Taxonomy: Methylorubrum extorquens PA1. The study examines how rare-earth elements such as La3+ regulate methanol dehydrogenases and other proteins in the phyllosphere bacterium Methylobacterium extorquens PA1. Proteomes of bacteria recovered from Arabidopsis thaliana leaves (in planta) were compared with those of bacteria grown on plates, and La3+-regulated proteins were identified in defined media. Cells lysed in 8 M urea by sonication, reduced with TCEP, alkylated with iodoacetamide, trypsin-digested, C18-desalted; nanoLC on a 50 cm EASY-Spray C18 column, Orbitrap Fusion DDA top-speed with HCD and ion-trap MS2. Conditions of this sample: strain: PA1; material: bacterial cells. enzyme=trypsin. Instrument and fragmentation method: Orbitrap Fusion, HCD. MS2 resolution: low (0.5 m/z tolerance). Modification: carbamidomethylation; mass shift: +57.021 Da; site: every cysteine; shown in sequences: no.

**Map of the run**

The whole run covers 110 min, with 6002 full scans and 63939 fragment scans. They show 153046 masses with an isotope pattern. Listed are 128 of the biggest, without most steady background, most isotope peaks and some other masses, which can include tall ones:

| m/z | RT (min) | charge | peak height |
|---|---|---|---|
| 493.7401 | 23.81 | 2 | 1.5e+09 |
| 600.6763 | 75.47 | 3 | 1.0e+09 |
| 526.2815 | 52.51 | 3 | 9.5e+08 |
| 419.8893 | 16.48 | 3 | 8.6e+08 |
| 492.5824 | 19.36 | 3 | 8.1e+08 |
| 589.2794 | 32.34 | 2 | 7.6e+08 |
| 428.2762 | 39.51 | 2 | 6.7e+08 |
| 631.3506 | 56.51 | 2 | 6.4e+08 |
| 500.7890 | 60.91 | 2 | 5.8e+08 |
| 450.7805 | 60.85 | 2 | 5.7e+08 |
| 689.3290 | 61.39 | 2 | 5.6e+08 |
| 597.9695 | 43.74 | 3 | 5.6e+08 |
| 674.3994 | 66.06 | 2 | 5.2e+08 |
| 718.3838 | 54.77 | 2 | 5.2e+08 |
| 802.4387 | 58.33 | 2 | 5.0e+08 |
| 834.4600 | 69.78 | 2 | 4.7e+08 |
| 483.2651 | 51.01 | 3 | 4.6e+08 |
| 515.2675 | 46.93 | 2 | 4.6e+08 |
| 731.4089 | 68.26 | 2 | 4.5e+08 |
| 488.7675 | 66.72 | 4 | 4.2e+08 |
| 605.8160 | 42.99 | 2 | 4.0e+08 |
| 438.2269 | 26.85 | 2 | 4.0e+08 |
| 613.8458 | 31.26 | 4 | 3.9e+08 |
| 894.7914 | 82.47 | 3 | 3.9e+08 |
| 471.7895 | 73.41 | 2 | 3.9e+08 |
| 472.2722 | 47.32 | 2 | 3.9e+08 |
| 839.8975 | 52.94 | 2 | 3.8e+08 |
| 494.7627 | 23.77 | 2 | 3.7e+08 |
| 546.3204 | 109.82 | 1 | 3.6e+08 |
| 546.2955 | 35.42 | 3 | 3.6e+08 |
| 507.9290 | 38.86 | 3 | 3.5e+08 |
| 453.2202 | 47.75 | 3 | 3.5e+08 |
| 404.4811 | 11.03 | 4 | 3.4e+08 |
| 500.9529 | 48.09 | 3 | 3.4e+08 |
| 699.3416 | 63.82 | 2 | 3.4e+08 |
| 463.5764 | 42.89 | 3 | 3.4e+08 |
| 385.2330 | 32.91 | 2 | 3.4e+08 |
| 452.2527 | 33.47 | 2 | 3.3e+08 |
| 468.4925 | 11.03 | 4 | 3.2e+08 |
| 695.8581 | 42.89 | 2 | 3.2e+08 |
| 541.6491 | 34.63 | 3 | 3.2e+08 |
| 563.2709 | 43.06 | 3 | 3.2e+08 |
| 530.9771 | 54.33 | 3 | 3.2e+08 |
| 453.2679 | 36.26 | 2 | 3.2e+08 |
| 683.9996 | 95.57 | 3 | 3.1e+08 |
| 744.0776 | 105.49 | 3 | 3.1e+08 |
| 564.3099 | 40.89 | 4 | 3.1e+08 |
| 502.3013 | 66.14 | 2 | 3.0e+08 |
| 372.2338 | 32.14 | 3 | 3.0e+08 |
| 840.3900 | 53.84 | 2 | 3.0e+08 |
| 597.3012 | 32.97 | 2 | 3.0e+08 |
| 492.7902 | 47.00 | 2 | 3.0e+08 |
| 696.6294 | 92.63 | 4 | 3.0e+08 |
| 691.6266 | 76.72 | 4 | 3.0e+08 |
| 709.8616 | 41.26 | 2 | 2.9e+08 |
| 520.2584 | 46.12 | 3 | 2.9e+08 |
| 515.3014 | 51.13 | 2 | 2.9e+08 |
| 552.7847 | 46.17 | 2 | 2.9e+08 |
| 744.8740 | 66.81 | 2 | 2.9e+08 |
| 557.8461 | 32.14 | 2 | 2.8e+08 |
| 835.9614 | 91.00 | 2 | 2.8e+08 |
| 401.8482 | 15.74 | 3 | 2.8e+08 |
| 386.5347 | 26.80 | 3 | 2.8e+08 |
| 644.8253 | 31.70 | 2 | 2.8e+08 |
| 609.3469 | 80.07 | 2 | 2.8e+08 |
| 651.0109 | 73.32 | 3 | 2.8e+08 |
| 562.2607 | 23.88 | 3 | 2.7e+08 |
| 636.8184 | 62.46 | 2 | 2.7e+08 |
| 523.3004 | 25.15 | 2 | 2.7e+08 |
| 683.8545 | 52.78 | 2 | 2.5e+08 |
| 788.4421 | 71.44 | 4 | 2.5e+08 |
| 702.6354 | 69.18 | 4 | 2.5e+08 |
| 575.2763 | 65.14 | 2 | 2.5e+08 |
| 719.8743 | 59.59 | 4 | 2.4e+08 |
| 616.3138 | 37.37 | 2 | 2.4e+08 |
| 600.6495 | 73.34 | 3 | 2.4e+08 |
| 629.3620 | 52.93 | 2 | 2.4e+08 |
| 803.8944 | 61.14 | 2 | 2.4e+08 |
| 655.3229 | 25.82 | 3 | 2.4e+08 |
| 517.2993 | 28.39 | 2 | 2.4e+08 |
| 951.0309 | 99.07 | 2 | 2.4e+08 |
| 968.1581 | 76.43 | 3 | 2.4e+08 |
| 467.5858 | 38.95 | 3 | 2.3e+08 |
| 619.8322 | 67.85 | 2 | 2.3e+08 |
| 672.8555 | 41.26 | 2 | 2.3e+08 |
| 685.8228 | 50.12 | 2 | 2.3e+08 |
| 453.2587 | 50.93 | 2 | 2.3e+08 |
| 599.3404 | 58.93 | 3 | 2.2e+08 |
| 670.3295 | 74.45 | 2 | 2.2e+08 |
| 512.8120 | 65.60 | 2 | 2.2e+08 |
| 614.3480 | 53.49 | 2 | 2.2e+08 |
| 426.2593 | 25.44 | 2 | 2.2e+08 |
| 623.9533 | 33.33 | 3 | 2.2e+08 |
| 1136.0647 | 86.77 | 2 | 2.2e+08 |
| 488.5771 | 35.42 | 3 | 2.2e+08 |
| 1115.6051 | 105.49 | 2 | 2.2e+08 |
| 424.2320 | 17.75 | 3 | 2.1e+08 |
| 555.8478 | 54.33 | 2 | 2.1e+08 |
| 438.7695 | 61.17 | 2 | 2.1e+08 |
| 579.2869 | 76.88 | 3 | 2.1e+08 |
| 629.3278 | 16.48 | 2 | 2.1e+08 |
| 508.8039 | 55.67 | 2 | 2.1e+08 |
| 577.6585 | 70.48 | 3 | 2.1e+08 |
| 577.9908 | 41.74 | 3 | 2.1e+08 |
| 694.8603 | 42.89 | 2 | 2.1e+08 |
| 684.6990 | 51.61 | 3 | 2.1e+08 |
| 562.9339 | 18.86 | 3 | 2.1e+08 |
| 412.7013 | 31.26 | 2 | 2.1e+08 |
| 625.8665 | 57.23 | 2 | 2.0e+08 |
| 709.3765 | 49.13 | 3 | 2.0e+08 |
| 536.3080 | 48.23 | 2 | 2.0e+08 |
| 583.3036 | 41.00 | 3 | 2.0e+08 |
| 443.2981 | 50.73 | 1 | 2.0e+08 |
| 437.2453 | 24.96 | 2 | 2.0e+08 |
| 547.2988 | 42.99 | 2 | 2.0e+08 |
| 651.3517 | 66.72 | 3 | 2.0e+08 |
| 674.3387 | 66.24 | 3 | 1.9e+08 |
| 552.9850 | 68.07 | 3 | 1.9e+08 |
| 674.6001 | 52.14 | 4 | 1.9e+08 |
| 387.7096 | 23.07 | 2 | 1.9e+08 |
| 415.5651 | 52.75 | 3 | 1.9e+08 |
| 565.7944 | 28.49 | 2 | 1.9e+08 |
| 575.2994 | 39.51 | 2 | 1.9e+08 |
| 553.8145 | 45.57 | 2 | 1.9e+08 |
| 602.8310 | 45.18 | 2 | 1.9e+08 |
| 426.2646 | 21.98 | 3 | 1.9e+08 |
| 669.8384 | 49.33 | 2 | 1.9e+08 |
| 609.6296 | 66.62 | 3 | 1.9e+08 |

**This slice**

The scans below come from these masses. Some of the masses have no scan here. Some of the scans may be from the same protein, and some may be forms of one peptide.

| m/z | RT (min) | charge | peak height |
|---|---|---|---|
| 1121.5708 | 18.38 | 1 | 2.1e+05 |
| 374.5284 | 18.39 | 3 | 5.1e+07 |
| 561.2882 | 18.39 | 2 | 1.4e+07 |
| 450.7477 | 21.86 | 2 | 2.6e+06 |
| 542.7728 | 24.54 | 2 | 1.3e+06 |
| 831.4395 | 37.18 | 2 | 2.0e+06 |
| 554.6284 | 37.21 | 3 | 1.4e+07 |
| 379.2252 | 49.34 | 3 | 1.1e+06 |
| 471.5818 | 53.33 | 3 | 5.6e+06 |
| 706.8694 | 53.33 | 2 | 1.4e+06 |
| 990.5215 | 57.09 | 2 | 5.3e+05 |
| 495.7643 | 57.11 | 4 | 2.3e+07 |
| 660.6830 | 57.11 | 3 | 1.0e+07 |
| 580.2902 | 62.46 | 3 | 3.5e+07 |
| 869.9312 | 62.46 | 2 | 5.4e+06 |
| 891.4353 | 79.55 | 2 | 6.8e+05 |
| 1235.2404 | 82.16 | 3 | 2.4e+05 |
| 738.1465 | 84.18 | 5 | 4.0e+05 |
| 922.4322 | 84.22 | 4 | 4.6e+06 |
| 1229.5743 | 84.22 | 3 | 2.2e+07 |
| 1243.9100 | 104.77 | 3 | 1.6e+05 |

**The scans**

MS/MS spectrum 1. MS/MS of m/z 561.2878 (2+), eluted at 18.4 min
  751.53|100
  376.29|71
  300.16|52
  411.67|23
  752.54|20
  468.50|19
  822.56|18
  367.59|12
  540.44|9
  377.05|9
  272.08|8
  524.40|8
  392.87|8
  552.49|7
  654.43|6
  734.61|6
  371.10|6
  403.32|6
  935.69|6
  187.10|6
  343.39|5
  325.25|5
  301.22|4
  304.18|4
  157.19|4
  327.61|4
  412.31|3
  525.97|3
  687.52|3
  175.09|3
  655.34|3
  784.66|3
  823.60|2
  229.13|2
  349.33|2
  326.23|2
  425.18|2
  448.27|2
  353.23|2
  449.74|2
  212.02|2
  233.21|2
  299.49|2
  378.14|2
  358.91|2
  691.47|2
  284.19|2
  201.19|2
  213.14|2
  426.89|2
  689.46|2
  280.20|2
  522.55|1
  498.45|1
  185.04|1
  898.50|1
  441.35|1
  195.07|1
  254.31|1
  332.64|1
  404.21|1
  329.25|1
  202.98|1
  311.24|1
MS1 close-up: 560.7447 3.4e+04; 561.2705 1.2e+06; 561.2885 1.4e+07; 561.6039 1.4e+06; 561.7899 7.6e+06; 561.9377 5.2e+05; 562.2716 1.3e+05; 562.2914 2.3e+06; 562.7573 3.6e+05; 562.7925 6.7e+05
Ions assigned: 175.09 (y1 +R), 304.18 (y2 +E), 403.32 (y3 +V), 540.44 (y4 +H), 654.43 (y5 +N), 751.53 (y6 +P), 376.29 (y6(2+)), 822.56 (y7 +A), 411.67 (y7(2+)), 935.69 (y8 +L), 525.97 (y9(2+) +D), 187.10 (b2 +AD), 300.16 (b3 +L), 371.10 (b4 +A), 157.19 (y1-18), 367.59 (y6-18(2+)), 353.23 (b4-18), 272.08 (a3), 343.39 (a4), 468.50 (y8(2+) or b5), 552.49 (precursor-18(2+)), 404.21 (y3 isotope), 655.34 (y5 isotope), 752.54 (y6 isotope), 823.60 (y7 isotope)
Proposed peptide: ADLAPNHVER (99%)
Source protein: Peptidyl-prolyl cis-trans isomerase (ppiB, A0A1S1P3R2, Methylorubrum extorquens)

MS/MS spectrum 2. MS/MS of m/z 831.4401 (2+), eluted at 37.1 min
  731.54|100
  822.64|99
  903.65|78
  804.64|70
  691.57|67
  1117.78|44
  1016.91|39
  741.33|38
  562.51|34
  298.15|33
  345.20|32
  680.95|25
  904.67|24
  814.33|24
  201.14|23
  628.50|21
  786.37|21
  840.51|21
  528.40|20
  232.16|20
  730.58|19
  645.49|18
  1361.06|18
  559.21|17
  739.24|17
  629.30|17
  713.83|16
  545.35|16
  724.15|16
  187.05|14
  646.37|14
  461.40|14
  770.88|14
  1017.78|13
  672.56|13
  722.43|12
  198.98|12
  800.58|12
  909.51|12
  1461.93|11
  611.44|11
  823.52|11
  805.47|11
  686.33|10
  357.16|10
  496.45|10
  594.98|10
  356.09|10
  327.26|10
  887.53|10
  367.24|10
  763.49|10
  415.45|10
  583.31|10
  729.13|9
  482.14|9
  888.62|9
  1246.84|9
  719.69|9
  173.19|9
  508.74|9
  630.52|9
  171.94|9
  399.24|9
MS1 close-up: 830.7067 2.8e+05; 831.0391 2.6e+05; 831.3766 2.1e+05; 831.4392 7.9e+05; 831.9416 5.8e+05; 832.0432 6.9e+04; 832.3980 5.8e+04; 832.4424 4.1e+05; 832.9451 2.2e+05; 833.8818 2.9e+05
Ions assigned: 232.16 (y2 +GR), 461.40 (y4 +TK), 562.51 (y5 +T), 691.57 (y6 +E), 804.64 (y7 +L), 903.65 (y8 +V), 1016.91 (y9 +I), 1117.78 (y10 +T), 1246.84 (y11 +E), 680.95 (y12(2+) +N), 1461.93 (y13 +T), 731.54 (y13(2+)), 201.14 (b2 +AE), 545.35 (b5 +TNE), 399.24 (b4-17), 528.40 (b5-17), 628.50 (b6-18), 840.51 (b8-18), 173.19 (a2), 822.64 (precursor-18(2+)), 805.47 (y7 isotope), 904.67 (y8 isotope), 1017.78 (y9 isotope)
Proposed peptide: AETNETIVLETTKGR (99%)
Source protein: Peptidyl-prolyl cis-trans isomerase (ppiB, A0A1S1P3R2, Methylorubrum extorquens)

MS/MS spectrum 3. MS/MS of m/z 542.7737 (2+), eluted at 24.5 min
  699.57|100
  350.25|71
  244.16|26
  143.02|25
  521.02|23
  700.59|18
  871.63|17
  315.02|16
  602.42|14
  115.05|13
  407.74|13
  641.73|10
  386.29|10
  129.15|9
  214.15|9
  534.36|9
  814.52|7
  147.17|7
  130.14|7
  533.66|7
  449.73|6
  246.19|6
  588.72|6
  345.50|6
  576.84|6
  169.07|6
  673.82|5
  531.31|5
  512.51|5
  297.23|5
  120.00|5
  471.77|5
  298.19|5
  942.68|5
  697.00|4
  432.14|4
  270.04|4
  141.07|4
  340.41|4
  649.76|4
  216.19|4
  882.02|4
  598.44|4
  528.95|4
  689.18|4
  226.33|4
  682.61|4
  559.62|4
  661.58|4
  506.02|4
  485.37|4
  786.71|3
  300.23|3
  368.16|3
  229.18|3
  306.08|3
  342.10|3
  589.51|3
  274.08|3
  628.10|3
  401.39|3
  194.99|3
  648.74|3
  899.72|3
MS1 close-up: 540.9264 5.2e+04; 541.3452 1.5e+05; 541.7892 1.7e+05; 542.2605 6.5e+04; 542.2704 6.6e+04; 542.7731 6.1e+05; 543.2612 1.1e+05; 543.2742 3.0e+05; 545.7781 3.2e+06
Ions assigned: 246.19 (y2 +AR), 345.50 (y3 +V), 531.31 (y5 +AD), 602.42 (y6 +A), 699.57 (y7 +P), 350.25 (y7(2+)), 814.52 (y8 +D), 407.74 (y8(2+)), 871.63 (y9 +G), 942.68 (y10 +A), 143.02 (b2 +AA), 214.15 (b3 +A), 386.29 (b5 +GD), 229.18 (y2-17), 368.16 (b5-18), 115.05 (a2), 700.59 (y7 isotope)
Proposed peptide: AAAGDPAADVAR (99%)
Source protein: Putative phosphotransferase (TK0001_4221, A0A2N9AU37, Methylorubrum extorquens)

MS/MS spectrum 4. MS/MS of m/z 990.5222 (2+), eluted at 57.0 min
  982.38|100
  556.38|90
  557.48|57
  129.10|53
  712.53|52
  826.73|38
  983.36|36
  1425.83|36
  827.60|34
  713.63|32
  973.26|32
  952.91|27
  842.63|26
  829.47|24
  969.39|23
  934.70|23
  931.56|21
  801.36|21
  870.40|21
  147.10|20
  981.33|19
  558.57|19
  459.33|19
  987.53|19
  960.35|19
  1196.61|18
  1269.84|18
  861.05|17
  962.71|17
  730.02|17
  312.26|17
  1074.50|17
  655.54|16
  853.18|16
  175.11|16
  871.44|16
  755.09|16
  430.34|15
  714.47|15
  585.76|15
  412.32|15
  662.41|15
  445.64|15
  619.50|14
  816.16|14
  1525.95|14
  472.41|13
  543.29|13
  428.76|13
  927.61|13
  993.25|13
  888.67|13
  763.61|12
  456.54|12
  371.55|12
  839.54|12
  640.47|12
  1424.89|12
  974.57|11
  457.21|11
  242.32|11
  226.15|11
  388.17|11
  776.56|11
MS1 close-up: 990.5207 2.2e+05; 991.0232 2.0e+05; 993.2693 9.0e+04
Ions assigned: 175.11 (y1 +R), 312.26 (y2 +H), 459.33 (y3 +F), 556.38 (y4 +P), 655.54 (y5 +V), 712.53 (y6 +G), 242.32 (b2 +IK), 456.54 (b4 +TL), 1424.89 (b13), 640.47 (b6-18), 962.71 (a9)
Proposed peptide: IKTLTTQGFYDGVPFHR (98%)
Source protein: Peptidyl-prolyl cis-trans isomerase (ppiB, A0A1S1P3R2, Methylorubrum extorquens)

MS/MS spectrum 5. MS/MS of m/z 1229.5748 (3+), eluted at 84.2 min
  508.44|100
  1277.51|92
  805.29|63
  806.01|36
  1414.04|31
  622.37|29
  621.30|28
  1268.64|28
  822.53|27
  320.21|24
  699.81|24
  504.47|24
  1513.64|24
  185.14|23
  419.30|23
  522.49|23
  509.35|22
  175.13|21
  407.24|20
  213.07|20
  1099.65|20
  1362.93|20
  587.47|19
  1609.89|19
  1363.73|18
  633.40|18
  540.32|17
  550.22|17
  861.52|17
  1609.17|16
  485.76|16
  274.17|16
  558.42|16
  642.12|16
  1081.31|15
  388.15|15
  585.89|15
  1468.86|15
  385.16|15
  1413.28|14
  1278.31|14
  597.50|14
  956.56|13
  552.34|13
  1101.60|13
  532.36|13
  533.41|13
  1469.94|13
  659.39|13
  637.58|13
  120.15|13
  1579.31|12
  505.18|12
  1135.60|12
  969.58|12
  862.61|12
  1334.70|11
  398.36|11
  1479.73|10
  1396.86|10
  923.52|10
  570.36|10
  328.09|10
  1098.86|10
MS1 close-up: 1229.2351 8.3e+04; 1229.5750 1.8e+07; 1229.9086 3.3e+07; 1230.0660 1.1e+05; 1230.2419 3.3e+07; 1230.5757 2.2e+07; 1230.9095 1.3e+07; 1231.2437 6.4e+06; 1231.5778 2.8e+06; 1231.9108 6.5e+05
Ions assigned: 175.13 (y1 +R), 274.17 (y2 +V), 508.44 (y4 +PH), 637.58 (y5 +E), 822.53 (y7 +NA), 969.58 (y8 +F), 1396.86 (y12), 805.29 (y14(2+) +PD), 861.52 (y15(2+) +L), 1098.86 (y21(2+)), 1362.93 (y27(2+)), 1413.28 (y28(2+) +T), 213.07 (b2 +VI), 328.09 (b3 +D), 385.16 (b4 +G), 532.36 (b5 +F), 1135.60 (b11), 185.14 (a2), 120.15 (immonium F), 509.35 (y4 isotope)
Proposed peptide: VIDGFMAQTGDPTGTGSGGSELPDLNAEFNAEPHVR (99%)
Source protein: Peptidyl-prolyl cis-trans isomerase (ppiB, A0A1S1P3R2, Methylorubrum extorquens)

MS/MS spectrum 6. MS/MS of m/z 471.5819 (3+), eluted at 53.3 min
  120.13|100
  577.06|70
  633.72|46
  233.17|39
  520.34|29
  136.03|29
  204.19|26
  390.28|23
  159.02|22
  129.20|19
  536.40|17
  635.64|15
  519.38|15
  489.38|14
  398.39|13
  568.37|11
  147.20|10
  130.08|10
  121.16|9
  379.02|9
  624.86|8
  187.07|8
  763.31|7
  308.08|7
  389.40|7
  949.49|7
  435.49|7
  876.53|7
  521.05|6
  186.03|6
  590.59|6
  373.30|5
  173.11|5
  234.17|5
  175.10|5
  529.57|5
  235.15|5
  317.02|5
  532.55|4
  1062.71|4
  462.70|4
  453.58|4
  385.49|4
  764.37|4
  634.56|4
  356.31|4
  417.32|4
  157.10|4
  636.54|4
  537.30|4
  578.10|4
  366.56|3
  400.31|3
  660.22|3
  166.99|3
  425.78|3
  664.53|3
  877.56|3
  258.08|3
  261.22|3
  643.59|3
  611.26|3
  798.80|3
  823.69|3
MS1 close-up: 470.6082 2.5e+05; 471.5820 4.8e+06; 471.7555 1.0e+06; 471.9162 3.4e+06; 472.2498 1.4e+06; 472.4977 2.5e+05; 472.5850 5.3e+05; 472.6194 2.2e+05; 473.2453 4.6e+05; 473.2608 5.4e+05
Ions assigned: 147.20 (y1 +K), 204.19 (y2 +G), 390.28 (y3 +W), 489.38 (y4 +V), 590.59 (y5 +T), 519.38 (y8(2+) +RQY), 577.06 (y9(2+) +D), 261.22 (b2 +FL), 532.55 (b4 +DR), 129.20 (y1-18), 373.30 (y3-17), 233.17 (a2), 633.72 (y10(2+) or b10(2+)), 120.13 (immonium F), 136.03 (immonium Y), 159.02 (immonium W)
Proposed peptide: FLDRQYTVWGK (99%)
Source protein: Peptidyl-prolyl cis-trans isomerase (ppiB, A0A1S1P3R2, Methylorubrum extorquens)

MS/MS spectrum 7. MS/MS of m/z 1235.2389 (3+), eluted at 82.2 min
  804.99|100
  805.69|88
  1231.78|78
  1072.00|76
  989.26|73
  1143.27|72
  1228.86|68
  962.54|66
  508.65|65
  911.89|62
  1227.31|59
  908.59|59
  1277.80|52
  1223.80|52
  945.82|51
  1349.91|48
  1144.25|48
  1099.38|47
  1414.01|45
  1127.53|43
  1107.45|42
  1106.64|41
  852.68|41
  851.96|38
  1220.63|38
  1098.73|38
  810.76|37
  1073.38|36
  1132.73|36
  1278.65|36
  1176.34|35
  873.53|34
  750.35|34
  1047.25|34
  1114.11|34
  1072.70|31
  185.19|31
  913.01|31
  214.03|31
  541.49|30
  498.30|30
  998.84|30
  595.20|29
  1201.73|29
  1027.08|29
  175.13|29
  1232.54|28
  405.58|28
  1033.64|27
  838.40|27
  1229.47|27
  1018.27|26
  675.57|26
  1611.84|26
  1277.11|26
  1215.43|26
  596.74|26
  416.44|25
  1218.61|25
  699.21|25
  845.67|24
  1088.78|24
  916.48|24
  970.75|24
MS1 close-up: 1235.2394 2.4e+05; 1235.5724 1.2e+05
Ions assigned: 175.13 (y1 +R), 508.65 (y4 +PHV), 970.75 (y8), 998.84 (y18(2+)), 1027.08 (y19(2+) +G), 1099.38 (y21(2+) +GS), 1228.86 (y24(2+) +TGT), 1277.11 (y25(2+) +P), 851.96 (y25(3+)), 1414.01 (y28(2+) +TGD), 1107.45 (y32(3+)), 1349.91 (b13), 675.57 (b13(2+)), 1018.27 (y19-18(2+)), 1201.73 (b25-18(2+)), 185.19 (a2), 805.69 (y14(2+) or y7-18)
Proposed peptide: VIDGFM[Oxidation]AQTGDPTGTGSGGSELPDLNAEFN[Deamidated]AEPHVR (80%)
Source protein: Peptidyl-prolyl cis-trans isomerase (ppiB, A0A1S1P3R2, Methylorubrum extorquens), if the peptide is right

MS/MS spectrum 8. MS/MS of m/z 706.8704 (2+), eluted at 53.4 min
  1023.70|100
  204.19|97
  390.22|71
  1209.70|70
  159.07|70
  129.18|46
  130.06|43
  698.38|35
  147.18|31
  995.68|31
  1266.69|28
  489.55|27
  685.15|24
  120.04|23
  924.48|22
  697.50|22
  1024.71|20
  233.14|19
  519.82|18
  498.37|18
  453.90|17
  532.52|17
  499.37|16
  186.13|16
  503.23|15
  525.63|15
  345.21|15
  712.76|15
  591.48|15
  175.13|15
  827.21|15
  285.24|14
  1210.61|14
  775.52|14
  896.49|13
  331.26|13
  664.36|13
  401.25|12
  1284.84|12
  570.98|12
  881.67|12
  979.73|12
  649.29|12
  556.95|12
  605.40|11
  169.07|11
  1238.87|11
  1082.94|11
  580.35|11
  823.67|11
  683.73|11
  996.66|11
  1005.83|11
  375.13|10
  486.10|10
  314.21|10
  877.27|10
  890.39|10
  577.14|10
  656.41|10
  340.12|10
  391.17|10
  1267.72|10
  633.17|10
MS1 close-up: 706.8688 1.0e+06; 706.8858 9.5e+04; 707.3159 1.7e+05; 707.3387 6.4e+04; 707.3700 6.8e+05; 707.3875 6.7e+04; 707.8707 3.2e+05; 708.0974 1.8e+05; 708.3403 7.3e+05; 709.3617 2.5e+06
The same neutral mass as scan 6, at another charge and at about the same time. Recurring here: scan 6's y1, y2, y3 and y9(2+).
Ions assigned: 147.18 (y1 +K), 204.19 (y2 +G), 390.22 (y3 +W), 577.14 (y9(2+)), 924.48 (b7), 1023.70 (b8 +V), 1209.70 (b9 +W), 605.40 (b9(2+)), 1266.69 (b10 +G), 129.18 (y1-18), 186.13 (y2-18), 233.14 (a2), 896.49 (a7), 159.07 (immonium W), 391.17 (y3 isotope), 1024.71 (b8 isotope), 1210.61 (b9 isotope), 1267.72 (b10 isotope)
Proposed peptide: FLDRQYTVWGK (99%)
Source protein: Peptidyl-prolyl cis-trans isomerase (ppiB, A0A1S1P3R2, Methylorubrum extorquens)

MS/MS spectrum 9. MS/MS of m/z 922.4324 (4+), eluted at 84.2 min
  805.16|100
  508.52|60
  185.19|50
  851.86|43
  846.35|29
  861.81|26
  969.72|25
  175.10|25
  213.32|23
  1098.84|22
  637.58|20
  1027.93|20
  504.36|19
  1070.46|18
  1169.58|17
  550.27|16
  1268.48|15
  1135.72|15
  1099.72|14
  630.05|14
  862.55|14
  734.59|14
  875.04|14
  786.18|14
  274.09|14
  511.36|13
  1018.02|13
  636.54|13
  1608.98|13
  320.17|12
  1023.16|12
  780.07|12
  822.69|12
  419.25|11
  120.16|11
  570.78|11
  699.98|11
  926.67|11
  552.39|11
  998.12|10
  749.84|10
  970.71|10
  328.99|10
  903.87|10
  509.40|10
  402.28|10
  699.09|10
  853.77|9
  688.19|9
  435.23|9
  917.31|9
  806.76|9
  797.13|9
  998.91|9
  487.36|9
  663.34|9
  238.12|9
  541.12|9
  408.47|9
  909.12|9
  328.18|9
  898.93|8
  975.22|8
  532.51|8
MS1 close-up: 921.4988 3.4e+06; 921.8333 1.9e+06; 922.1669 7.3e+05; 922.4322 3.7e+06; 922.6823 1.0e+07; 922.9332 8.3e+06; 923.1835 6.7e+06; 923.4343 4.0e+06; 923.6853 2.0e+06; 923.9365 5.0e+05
The same neutral mass as scan 5, in a different charge state and at about the same time. Recurring here: scan 5's b5, b11, y4, y5, y7, y8, y14(2+) and y15(2+).
Ions assigned: 508.52 (y4), 637.58 (y5 +E), 822.69 (y7 +NA), 969.72 (y8 +F), 699.09 (y12(2+)), 1608.98 (y14 +PD), 805.16 (y14(2+)), 861.81 (y15(2+) +L), 998.12 (y18(2+) +GSE), 1070.46 (y20(2+) +SG), 851.86 (y25(3+)), 909.12 (y27(3+) +GD), 213.32 (b2 +VI), 532.51 (b5 +DGF), 734.59 (b7 +MA), 862.55 (b8 +Q), 1135.72 (b11 +TGD), 185.19 (a2), 1098.84 (y21(2+) or y9), 120.16 (immonium F), 509.40 (y4 isotope), 970.71 (y8 isotope)
Proposed peptide: VIDGFMAQTGDPTGTGSGGSELPDLNAEFNAEPHVR (99%)
Source protein: Peptidyl-prolyl cis-trans isomerase (ppiB, A0A1S1P3R2, Methylorubrum extorquens)

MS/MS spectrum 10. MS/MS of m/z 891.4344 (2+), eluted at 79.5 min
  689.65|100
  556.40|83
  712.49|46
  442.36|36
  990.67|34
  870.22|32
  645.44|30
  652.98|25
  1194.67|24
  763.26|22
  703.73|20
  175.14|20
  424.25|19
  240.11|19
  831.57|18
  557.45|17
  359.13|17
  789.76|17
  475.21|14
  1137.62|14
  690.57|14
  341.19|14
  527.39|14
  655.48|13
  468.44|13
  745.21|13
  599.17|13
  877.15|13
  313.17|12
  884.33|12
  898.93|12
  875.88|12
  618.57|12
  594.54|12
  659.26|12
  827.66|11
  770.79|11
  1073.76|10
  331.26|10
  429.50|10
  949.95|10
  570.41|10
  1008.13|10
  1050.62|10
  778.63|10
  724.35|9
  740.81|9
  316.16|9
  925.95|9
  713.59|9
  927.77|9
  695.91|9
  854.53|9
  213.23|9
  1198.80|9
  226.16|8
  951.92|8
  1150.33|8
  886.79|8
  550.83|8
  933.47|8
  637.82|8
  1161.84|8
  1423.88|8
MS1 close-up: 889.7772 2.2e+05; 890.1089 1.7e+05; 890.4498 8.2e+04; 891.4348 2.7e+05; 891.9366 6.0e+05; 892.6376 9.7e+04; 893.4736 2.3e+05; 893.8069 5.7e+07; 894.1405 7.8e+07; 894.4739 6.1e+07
Compared with scan 4, the neutral mass is about 198.18 Da lighter. The peaks in common include scan 4's y1, y4, y5 and y6.
Ions assigned: 175.14 (y1 +R), 556.40 (y4 +PFH), 655.48 (y5 +V), 712.49 (y6 +G), 990.67 (y8 +YD), 1137.62 (y9 +F), 1194.67 (y10 +G), 1423.88 (y12 +TQ), 645.44 (b6), 341.19 (b3-18), 442.36 (b4-18), 570.41 (b5-18), 331.26 (a3), 557.45 (y4 isotope), 713.59 (y6 isotope)
Proposed peptide: [Carbamyl]-TLTTQGFYDGVPFHR (90%)
Source protein: Peptidyl-prolyl cis-trans isomerase (ppiB, A0A1S1P3R2, Methylorubrum extorquens)

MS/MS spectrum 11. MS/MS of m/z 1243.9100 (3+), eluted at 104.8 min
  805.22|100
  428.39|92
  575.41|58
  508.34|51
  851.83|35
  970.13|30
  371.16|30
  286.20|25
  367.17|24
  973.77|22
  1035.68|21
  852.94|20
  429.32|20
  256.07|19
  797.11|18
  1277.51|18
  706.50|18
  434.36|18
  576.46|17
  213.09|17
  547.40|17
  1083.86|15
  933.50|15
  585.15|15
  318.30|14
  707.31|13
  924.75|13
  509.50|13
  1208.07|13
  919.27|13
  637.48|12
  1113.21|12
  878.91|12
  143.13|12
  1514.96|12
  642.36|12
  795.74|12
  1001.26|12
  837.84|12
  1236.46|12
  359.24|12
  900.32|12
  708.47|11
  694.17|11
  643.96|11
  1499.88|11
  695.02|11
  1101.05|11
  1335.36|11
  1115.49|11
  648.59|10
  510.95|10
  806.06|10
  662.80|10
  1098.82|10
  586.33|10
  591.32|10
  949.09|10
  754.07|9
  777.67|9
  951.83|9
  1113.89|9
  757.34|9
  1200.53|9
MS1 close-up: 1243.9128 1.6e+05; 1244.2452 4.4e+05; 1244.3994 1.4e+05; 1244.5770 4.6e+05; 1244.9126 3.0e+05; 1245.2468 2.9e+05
Ions assigned: 508.34 (y4), 637.48 (y5 +E), 642.36 (y11(2+)), 805.22 (y14(2+) +PDL), 851.83 (y25(3+)), 143.13 (b1 +[Carbamyl]-V), 371.16 (b3 +ID), 428.39 (b4 +G), 575.41 (b5 +F), 706.50 (b6 +M), 1101.05 (b23-18(2+)), 547.40 (a5), 256.07 (b2 or y2-18), 1098.82 (y21(2+) or y9), 429.32 (b4 isotope), 509.50 (y4 isotope), 576.46 (b5 isotope)
Proposed peptide: [Carbamyl]-VIDGFMAQTGDPTGTGSGGSELPDLNAEFNAEPHVR (40%)
Source protein: Peptidyl-prolyl cis-trans isomerase (ppiB, A0A1S1P3R2, Methylorubrum extorquens), if the peptide is right

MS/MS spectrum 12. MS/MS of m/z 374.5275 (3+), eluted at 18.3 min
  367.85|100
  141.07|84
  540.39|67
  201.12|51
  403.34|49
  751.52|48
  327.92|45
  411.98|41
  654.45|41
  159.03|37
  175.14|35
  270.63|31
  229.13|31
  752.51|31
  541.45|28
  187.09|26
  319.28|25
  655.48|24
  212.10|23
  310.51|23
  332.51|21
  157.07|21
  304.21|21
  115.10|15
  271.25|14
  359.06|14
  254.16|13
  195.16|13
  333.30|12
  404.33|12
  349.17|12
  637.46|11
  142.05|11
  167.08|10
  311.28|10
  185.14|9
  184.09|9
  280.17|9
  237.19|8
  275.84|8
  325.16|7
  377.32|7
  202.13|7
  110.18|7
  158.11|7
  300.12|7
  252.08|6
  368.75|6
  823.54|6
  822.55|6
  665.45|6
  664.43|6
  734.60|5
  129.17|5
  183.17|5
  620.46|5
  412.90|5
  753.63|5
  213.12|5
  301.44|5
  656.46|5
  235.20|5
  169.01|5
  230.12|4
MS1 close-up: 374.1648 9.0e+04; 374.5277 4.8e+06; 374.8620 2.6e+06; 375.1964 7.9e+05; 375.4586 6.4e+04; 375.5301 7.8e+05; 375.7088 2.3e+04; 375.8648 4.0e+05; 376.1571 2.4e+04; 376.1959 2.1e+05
The same neutral mass as scan 1, in a different charge state and at about the same time. The peaks in common include scan 1's y1, y2, y3, y4, y5, y6, y7 and y7(2+).
Ions assigned: 175.14 (y1 +R), 304.21 (y2 +E), 403.34 (y3 +V), 540.39 (y4 +H), 654.45 (y5 +N), 327.92 (y5(2+)), 751.52 (y6 +P), 822.55 (y7 +A), 411.98 (y7(2+)), 187.09 (b2 +AD), 300.12 (b3 +L), 159.03 (a2), 110.18 (immonium H), 404.33 (y3 isotope), 541.45 (y4 isotope), 752.51 (y6 isotope)
Proposed peptide: ADLAPNHVER (99%)
Source protein: Peptidyl-prolyl cis-trans isomerase (ppiB, A0A1S1P3R2, Methylorubrum extorquens)

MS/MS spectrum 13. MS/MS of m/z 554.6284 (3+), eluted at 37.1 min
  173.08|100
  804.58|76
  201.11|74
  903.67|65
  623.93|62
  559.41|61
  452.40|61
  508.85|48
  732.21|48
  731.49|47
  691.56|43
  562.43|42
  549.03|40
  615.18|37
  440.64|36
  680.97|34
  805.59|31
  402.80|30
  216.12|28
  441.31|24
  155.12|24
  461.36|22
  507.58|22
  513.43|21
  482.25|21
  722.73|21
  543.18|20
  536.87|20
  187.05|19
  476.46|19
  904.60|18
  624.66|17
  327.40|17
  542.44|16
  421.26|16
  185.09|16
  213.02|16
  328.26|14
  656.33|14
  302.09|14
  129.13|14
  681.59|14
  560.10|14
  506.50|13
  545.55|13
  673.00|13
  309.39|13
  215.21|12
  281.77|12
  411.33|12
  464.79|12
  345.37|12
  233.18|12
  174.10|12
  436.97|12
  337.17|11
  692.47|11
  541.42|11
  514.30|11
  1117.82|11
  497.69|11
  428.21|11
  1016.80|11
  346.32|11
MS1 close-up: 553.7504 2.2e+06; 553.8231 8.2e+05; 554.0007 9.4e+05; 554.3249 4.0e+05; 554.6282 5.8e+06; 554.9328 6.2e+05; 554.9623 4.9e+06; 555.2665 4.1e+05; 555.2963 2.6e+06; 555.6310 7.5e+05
Same neutral mass as scan 2, in a different charge state and at about the same time. Recurring here: scan 2's y5, y6, y7, y8, y9, y10, y12(2+) and y13(2+).
Ions assigned: 461.36 (y4), 562.43 (y5 +T), 281.77 (y5(2+)), 691.56 (y6 +E), 804.58 (y7 +L), 402.80 (y7(2+)), 903.67 (y8 +V), 452.40 (y8(2+)), 1016.80 (y9 +I), 508.85 (y9(2+)), 1117.82 (y10 +T), 559.41 (y10(2+)), 623.93 (y11(2+) +E), 680.97 (y12(2+) +N), 731.49 (y13(2+) +T), 201.11 (b2 +AE), 215.21 (y2-17), 173.08 (a2), 302.09 (b3 or y8(3+)), 549.03 (precursor-18(3+)), 692.47 (y6 isotope), 805.59 (y7 isotope), 904.60 (y8 isotope)
Proposed peptide: AETNETIVLETTKGR (99%)
Source protein: Peptidyl-prolyl cis-trans isomerase (ppiB, A0A1S1P3R2, Methylorubrum extorquens)

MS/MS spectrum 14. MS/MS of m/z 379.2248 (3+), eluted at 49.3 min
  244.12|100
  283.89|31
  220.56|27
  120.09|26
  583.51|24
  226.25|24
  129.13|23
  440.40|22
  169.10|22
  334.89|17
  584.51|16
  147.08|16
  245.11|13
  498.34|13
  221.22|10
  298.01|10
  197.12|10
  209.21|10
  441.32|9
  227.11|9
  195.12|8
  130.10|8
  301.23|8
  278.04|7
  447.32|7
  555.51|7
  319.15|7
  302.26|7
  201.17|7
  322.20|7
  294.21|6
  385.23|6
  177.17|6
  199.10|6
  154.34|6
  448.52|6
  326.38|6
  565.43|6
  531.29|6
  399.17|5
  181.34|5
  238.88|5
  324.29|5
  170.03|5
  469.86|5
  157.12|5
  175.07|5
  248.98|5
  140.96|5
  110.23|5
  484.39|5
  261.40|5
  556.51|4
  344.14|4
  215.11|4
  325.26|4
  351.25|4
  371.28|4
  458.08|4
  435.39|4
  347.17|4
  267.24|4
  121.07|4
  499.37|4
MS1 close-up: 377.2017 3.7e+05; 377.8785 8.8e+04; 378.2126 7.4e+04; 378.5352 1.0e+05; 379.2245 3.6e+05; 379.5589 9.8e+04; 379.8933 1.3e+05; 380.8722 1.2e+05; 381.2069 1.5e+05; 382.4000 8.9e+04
Ions assigned: 147.08 (y1 +K), 244.12 (y2 +P), 440.40 (y4 +PV), 322.20 (b3 +LAH), 583.51 (b6 +GFG), 129.13 (y1-18), 226.25 (y2-18), 110.23 (immonium H), 120.09 (immonium F), 441.32 (y4 isotope)
Proposed peptide: LAHGFGLPVPK (90%)
Source protein: Putative phosphotransferase (TK0001_4221, A0A2N9AU37, Methylorubrum extorquens)

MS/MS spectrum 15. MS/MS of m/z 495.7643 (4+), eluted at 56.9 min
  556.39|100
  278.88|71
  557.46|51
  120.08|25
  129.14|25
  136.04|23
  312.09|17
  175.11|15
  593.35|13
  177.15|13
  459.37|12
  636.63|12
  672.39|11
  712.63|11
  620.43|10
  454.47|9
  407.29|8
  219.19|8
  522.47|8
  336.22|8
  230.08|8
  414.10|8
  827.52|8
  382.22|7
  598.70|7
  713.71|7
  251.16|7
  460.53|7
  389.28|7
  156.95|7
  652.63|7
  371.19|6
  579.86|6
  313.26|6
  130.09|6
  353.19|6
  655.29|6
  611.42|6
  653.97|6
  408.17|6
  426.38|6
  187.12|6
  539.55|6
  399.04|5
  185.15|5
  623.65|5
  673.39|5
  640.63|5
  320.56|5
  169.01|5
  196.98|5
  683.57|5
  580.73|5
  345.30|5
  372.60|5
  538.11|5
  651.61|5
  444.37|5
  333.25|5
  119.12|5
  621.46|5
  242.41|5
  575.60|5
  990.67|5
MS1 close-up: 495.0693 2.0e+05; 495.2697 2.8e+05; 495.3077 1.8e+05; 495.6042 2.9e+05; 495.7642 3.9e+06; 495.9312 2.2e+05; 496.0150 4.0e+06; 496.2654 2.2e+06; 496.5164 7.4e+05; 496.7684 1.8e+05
The same neutral mass as scan 4, in a different charge state and at about the same time. Shared peaks include that scan's b2, y1, y2, y3 and y4.
Ions assigned: 175.11 (y1 +R), 312.09 (y2 +H), 459.37 (y3 +F), 556.39 (y4 +P), 278.88 (y4(2+)), 827.52 (y7 +DGV), 712.63 (y12(2+)), 242.41 (b2 +IK), 990.67 (b9), 120.08 (immonium F), 136.04 (immonium Y)
Proposed peptide: IKTLTTQGFYDGVPFHR (98%)
Source protein: Peptidyl-prolyl cis-trans isomerase (ppiB, A0A1S1P3R2, Methylorubrum extorquens)

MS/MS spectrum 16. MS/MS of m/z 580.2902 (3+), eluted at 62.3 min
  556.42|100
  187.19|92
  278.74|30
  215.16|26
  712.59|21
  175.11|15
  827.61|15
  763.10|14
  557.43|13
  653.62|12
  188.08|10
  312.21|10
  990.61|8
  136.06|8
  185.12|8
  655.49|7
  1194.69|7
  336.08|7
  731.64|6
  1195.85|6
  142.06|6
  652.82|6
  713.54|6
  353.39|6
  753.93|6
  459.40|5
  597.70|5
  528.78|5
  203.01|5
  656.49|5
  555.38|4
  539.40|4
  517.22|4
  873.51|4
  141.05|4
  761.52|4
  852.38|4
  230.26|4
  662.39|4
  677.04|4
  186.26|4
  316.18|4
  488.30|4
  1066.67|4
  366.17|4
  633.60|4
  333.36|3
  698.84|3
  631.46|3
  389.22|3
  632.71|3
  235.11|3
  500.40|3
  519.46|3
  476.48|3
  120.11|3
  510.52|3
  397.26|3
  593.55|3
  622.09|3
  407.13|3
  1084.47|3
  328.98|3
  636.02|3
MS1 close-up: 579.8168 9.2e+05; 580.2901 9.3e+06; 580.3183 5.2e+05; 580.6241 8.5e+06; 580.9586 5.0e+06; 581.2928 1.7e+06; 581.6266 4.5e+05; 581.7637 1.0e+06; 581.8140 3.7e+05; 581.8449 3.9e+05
Compared with scan 10, the neutral mass is about 43.01 Da lighter. Shared peaks include scan 10's y1, y4, y5, y8 and y10.
Ions assigned: 175.11 (y1 +R), 312.21 (y2 +H), 459.40 (y3 +F), 556.42 (y4 +P), 278.74 (y4(2+)), 655.49 (y5 +V), 827.61 (y7 +DG), 990.61 (y8 +Y), 1194.69 (y10 +GF), 763.10 (y13(2+) +TTQ), 215.16 (b2 +TL), 316.18 (b3 +T), 1084.47 (b10), 539.40 (y4-17), 187.19 (a2), 712.59 (y6 or y12(2+)), 120.11 (immonium F), 136.06 (immonium Y), 557.43 (y4 isotope), 1195.85 (y10 isotope)
Proposed peptide: TLTTQGFYDGVPFHR (99%)
Source protein: Peptidyl-prolyl cis-trans isomerase (ppiB, A0A1S1P3R2, Methylorubrum extorquens)

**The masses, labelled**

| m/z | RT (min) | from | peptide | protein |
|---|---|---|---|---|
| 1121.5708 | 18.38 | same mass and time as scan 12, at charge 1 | ADLAPNHVER | ppiB |
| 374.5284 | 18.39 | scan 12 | ADLAPNHVER | ppiB |
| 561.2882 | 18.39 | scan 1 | ADLAPNHVER | ppiB |
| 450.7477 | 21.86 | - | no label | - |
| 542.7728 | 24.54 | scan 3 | AAAGDPAADVAR | Putative phosphotransferase (A0A2N9AU37) |
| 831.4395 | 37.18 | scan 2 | AETNETIVLETTKGR | ppiB |
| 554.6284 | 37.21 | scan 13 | AETNETIVLETTKGR | ppiB |
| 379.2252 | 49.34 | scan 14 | LAHGFGLPVPK | Putative phosphotransferase (A0A2N9AU37) |
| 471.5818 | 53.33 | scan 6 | FLDRQYTVWGK | ppiB |
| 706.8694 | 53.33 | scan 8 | FLDRQYTVWGK | ppiB |
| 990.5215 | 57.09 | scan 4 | IKTLTTQGFYDGVPFHR | ppiB |
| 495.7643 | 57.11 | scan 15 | IKTLTTQGFYDGVPFHR | ppiB |
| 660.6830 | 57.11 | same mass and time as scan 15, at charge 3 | IKTLTTQGFYDGVPFHR | ppiB |
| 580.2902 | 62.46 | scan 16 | TLTTQGFYDGVPFHR | ppiB |
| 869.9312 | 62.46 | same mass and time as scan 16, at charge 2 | TLTTQGFYDGVPFHR | ppiB |
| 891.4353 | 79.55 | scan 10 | [Carbamyl]-TLTTQGFYDGVPFHR | ppiB |
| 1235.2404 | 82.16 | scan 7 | VIDGFM[Oxidation]AQTGDPTGTGSGGSELPDLNAEFN[Deamidated]AEPHVR (uncertain) | ppiB, if the peptide is right |
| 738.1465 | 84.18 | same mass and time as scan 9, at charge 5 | VIDGFMAQTGDPTGTGSGGSELPDLNAEFNAEPHVR | ppiB |
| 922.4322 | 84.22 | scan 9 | VIDGFMAQTGDPTGTGSGGSELPDLNAEFNAEPHVR | ppiB |
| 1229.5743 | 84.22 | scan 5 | VIDGFMAQTGDPTGTGSGGSELPDLNAEFNAEPHVR | ppiB |
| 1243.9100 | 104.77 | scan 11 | [Carbamyl]-VIDGFMAQTGDPTGTGSGGSELPDLNAEFNAEPHVR (only a guess) | ppiB, if the peptide is right |

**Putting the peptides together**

- Scans 1, 2, 4, 5, 6, 8, 9, 10, 12, 13, 15 and 16: 6 peptides of Peptidyl-prolyl cis-trans isomerase (ppiB, A0A1S1P3R2, Methylorubrum extorquens). These scans cover residues 2-16, 23-85 and 112-122 of its 153 residues. Scans 7 and 11 may belong here too.
- Scans 3 and 14: 2 peptides of Putative phosphotransferase (TK0001_4221, A0A2N9AU37, Methylorubrum extorquens). These scans cover residues 63-73 and 191-202 of its 308 residues.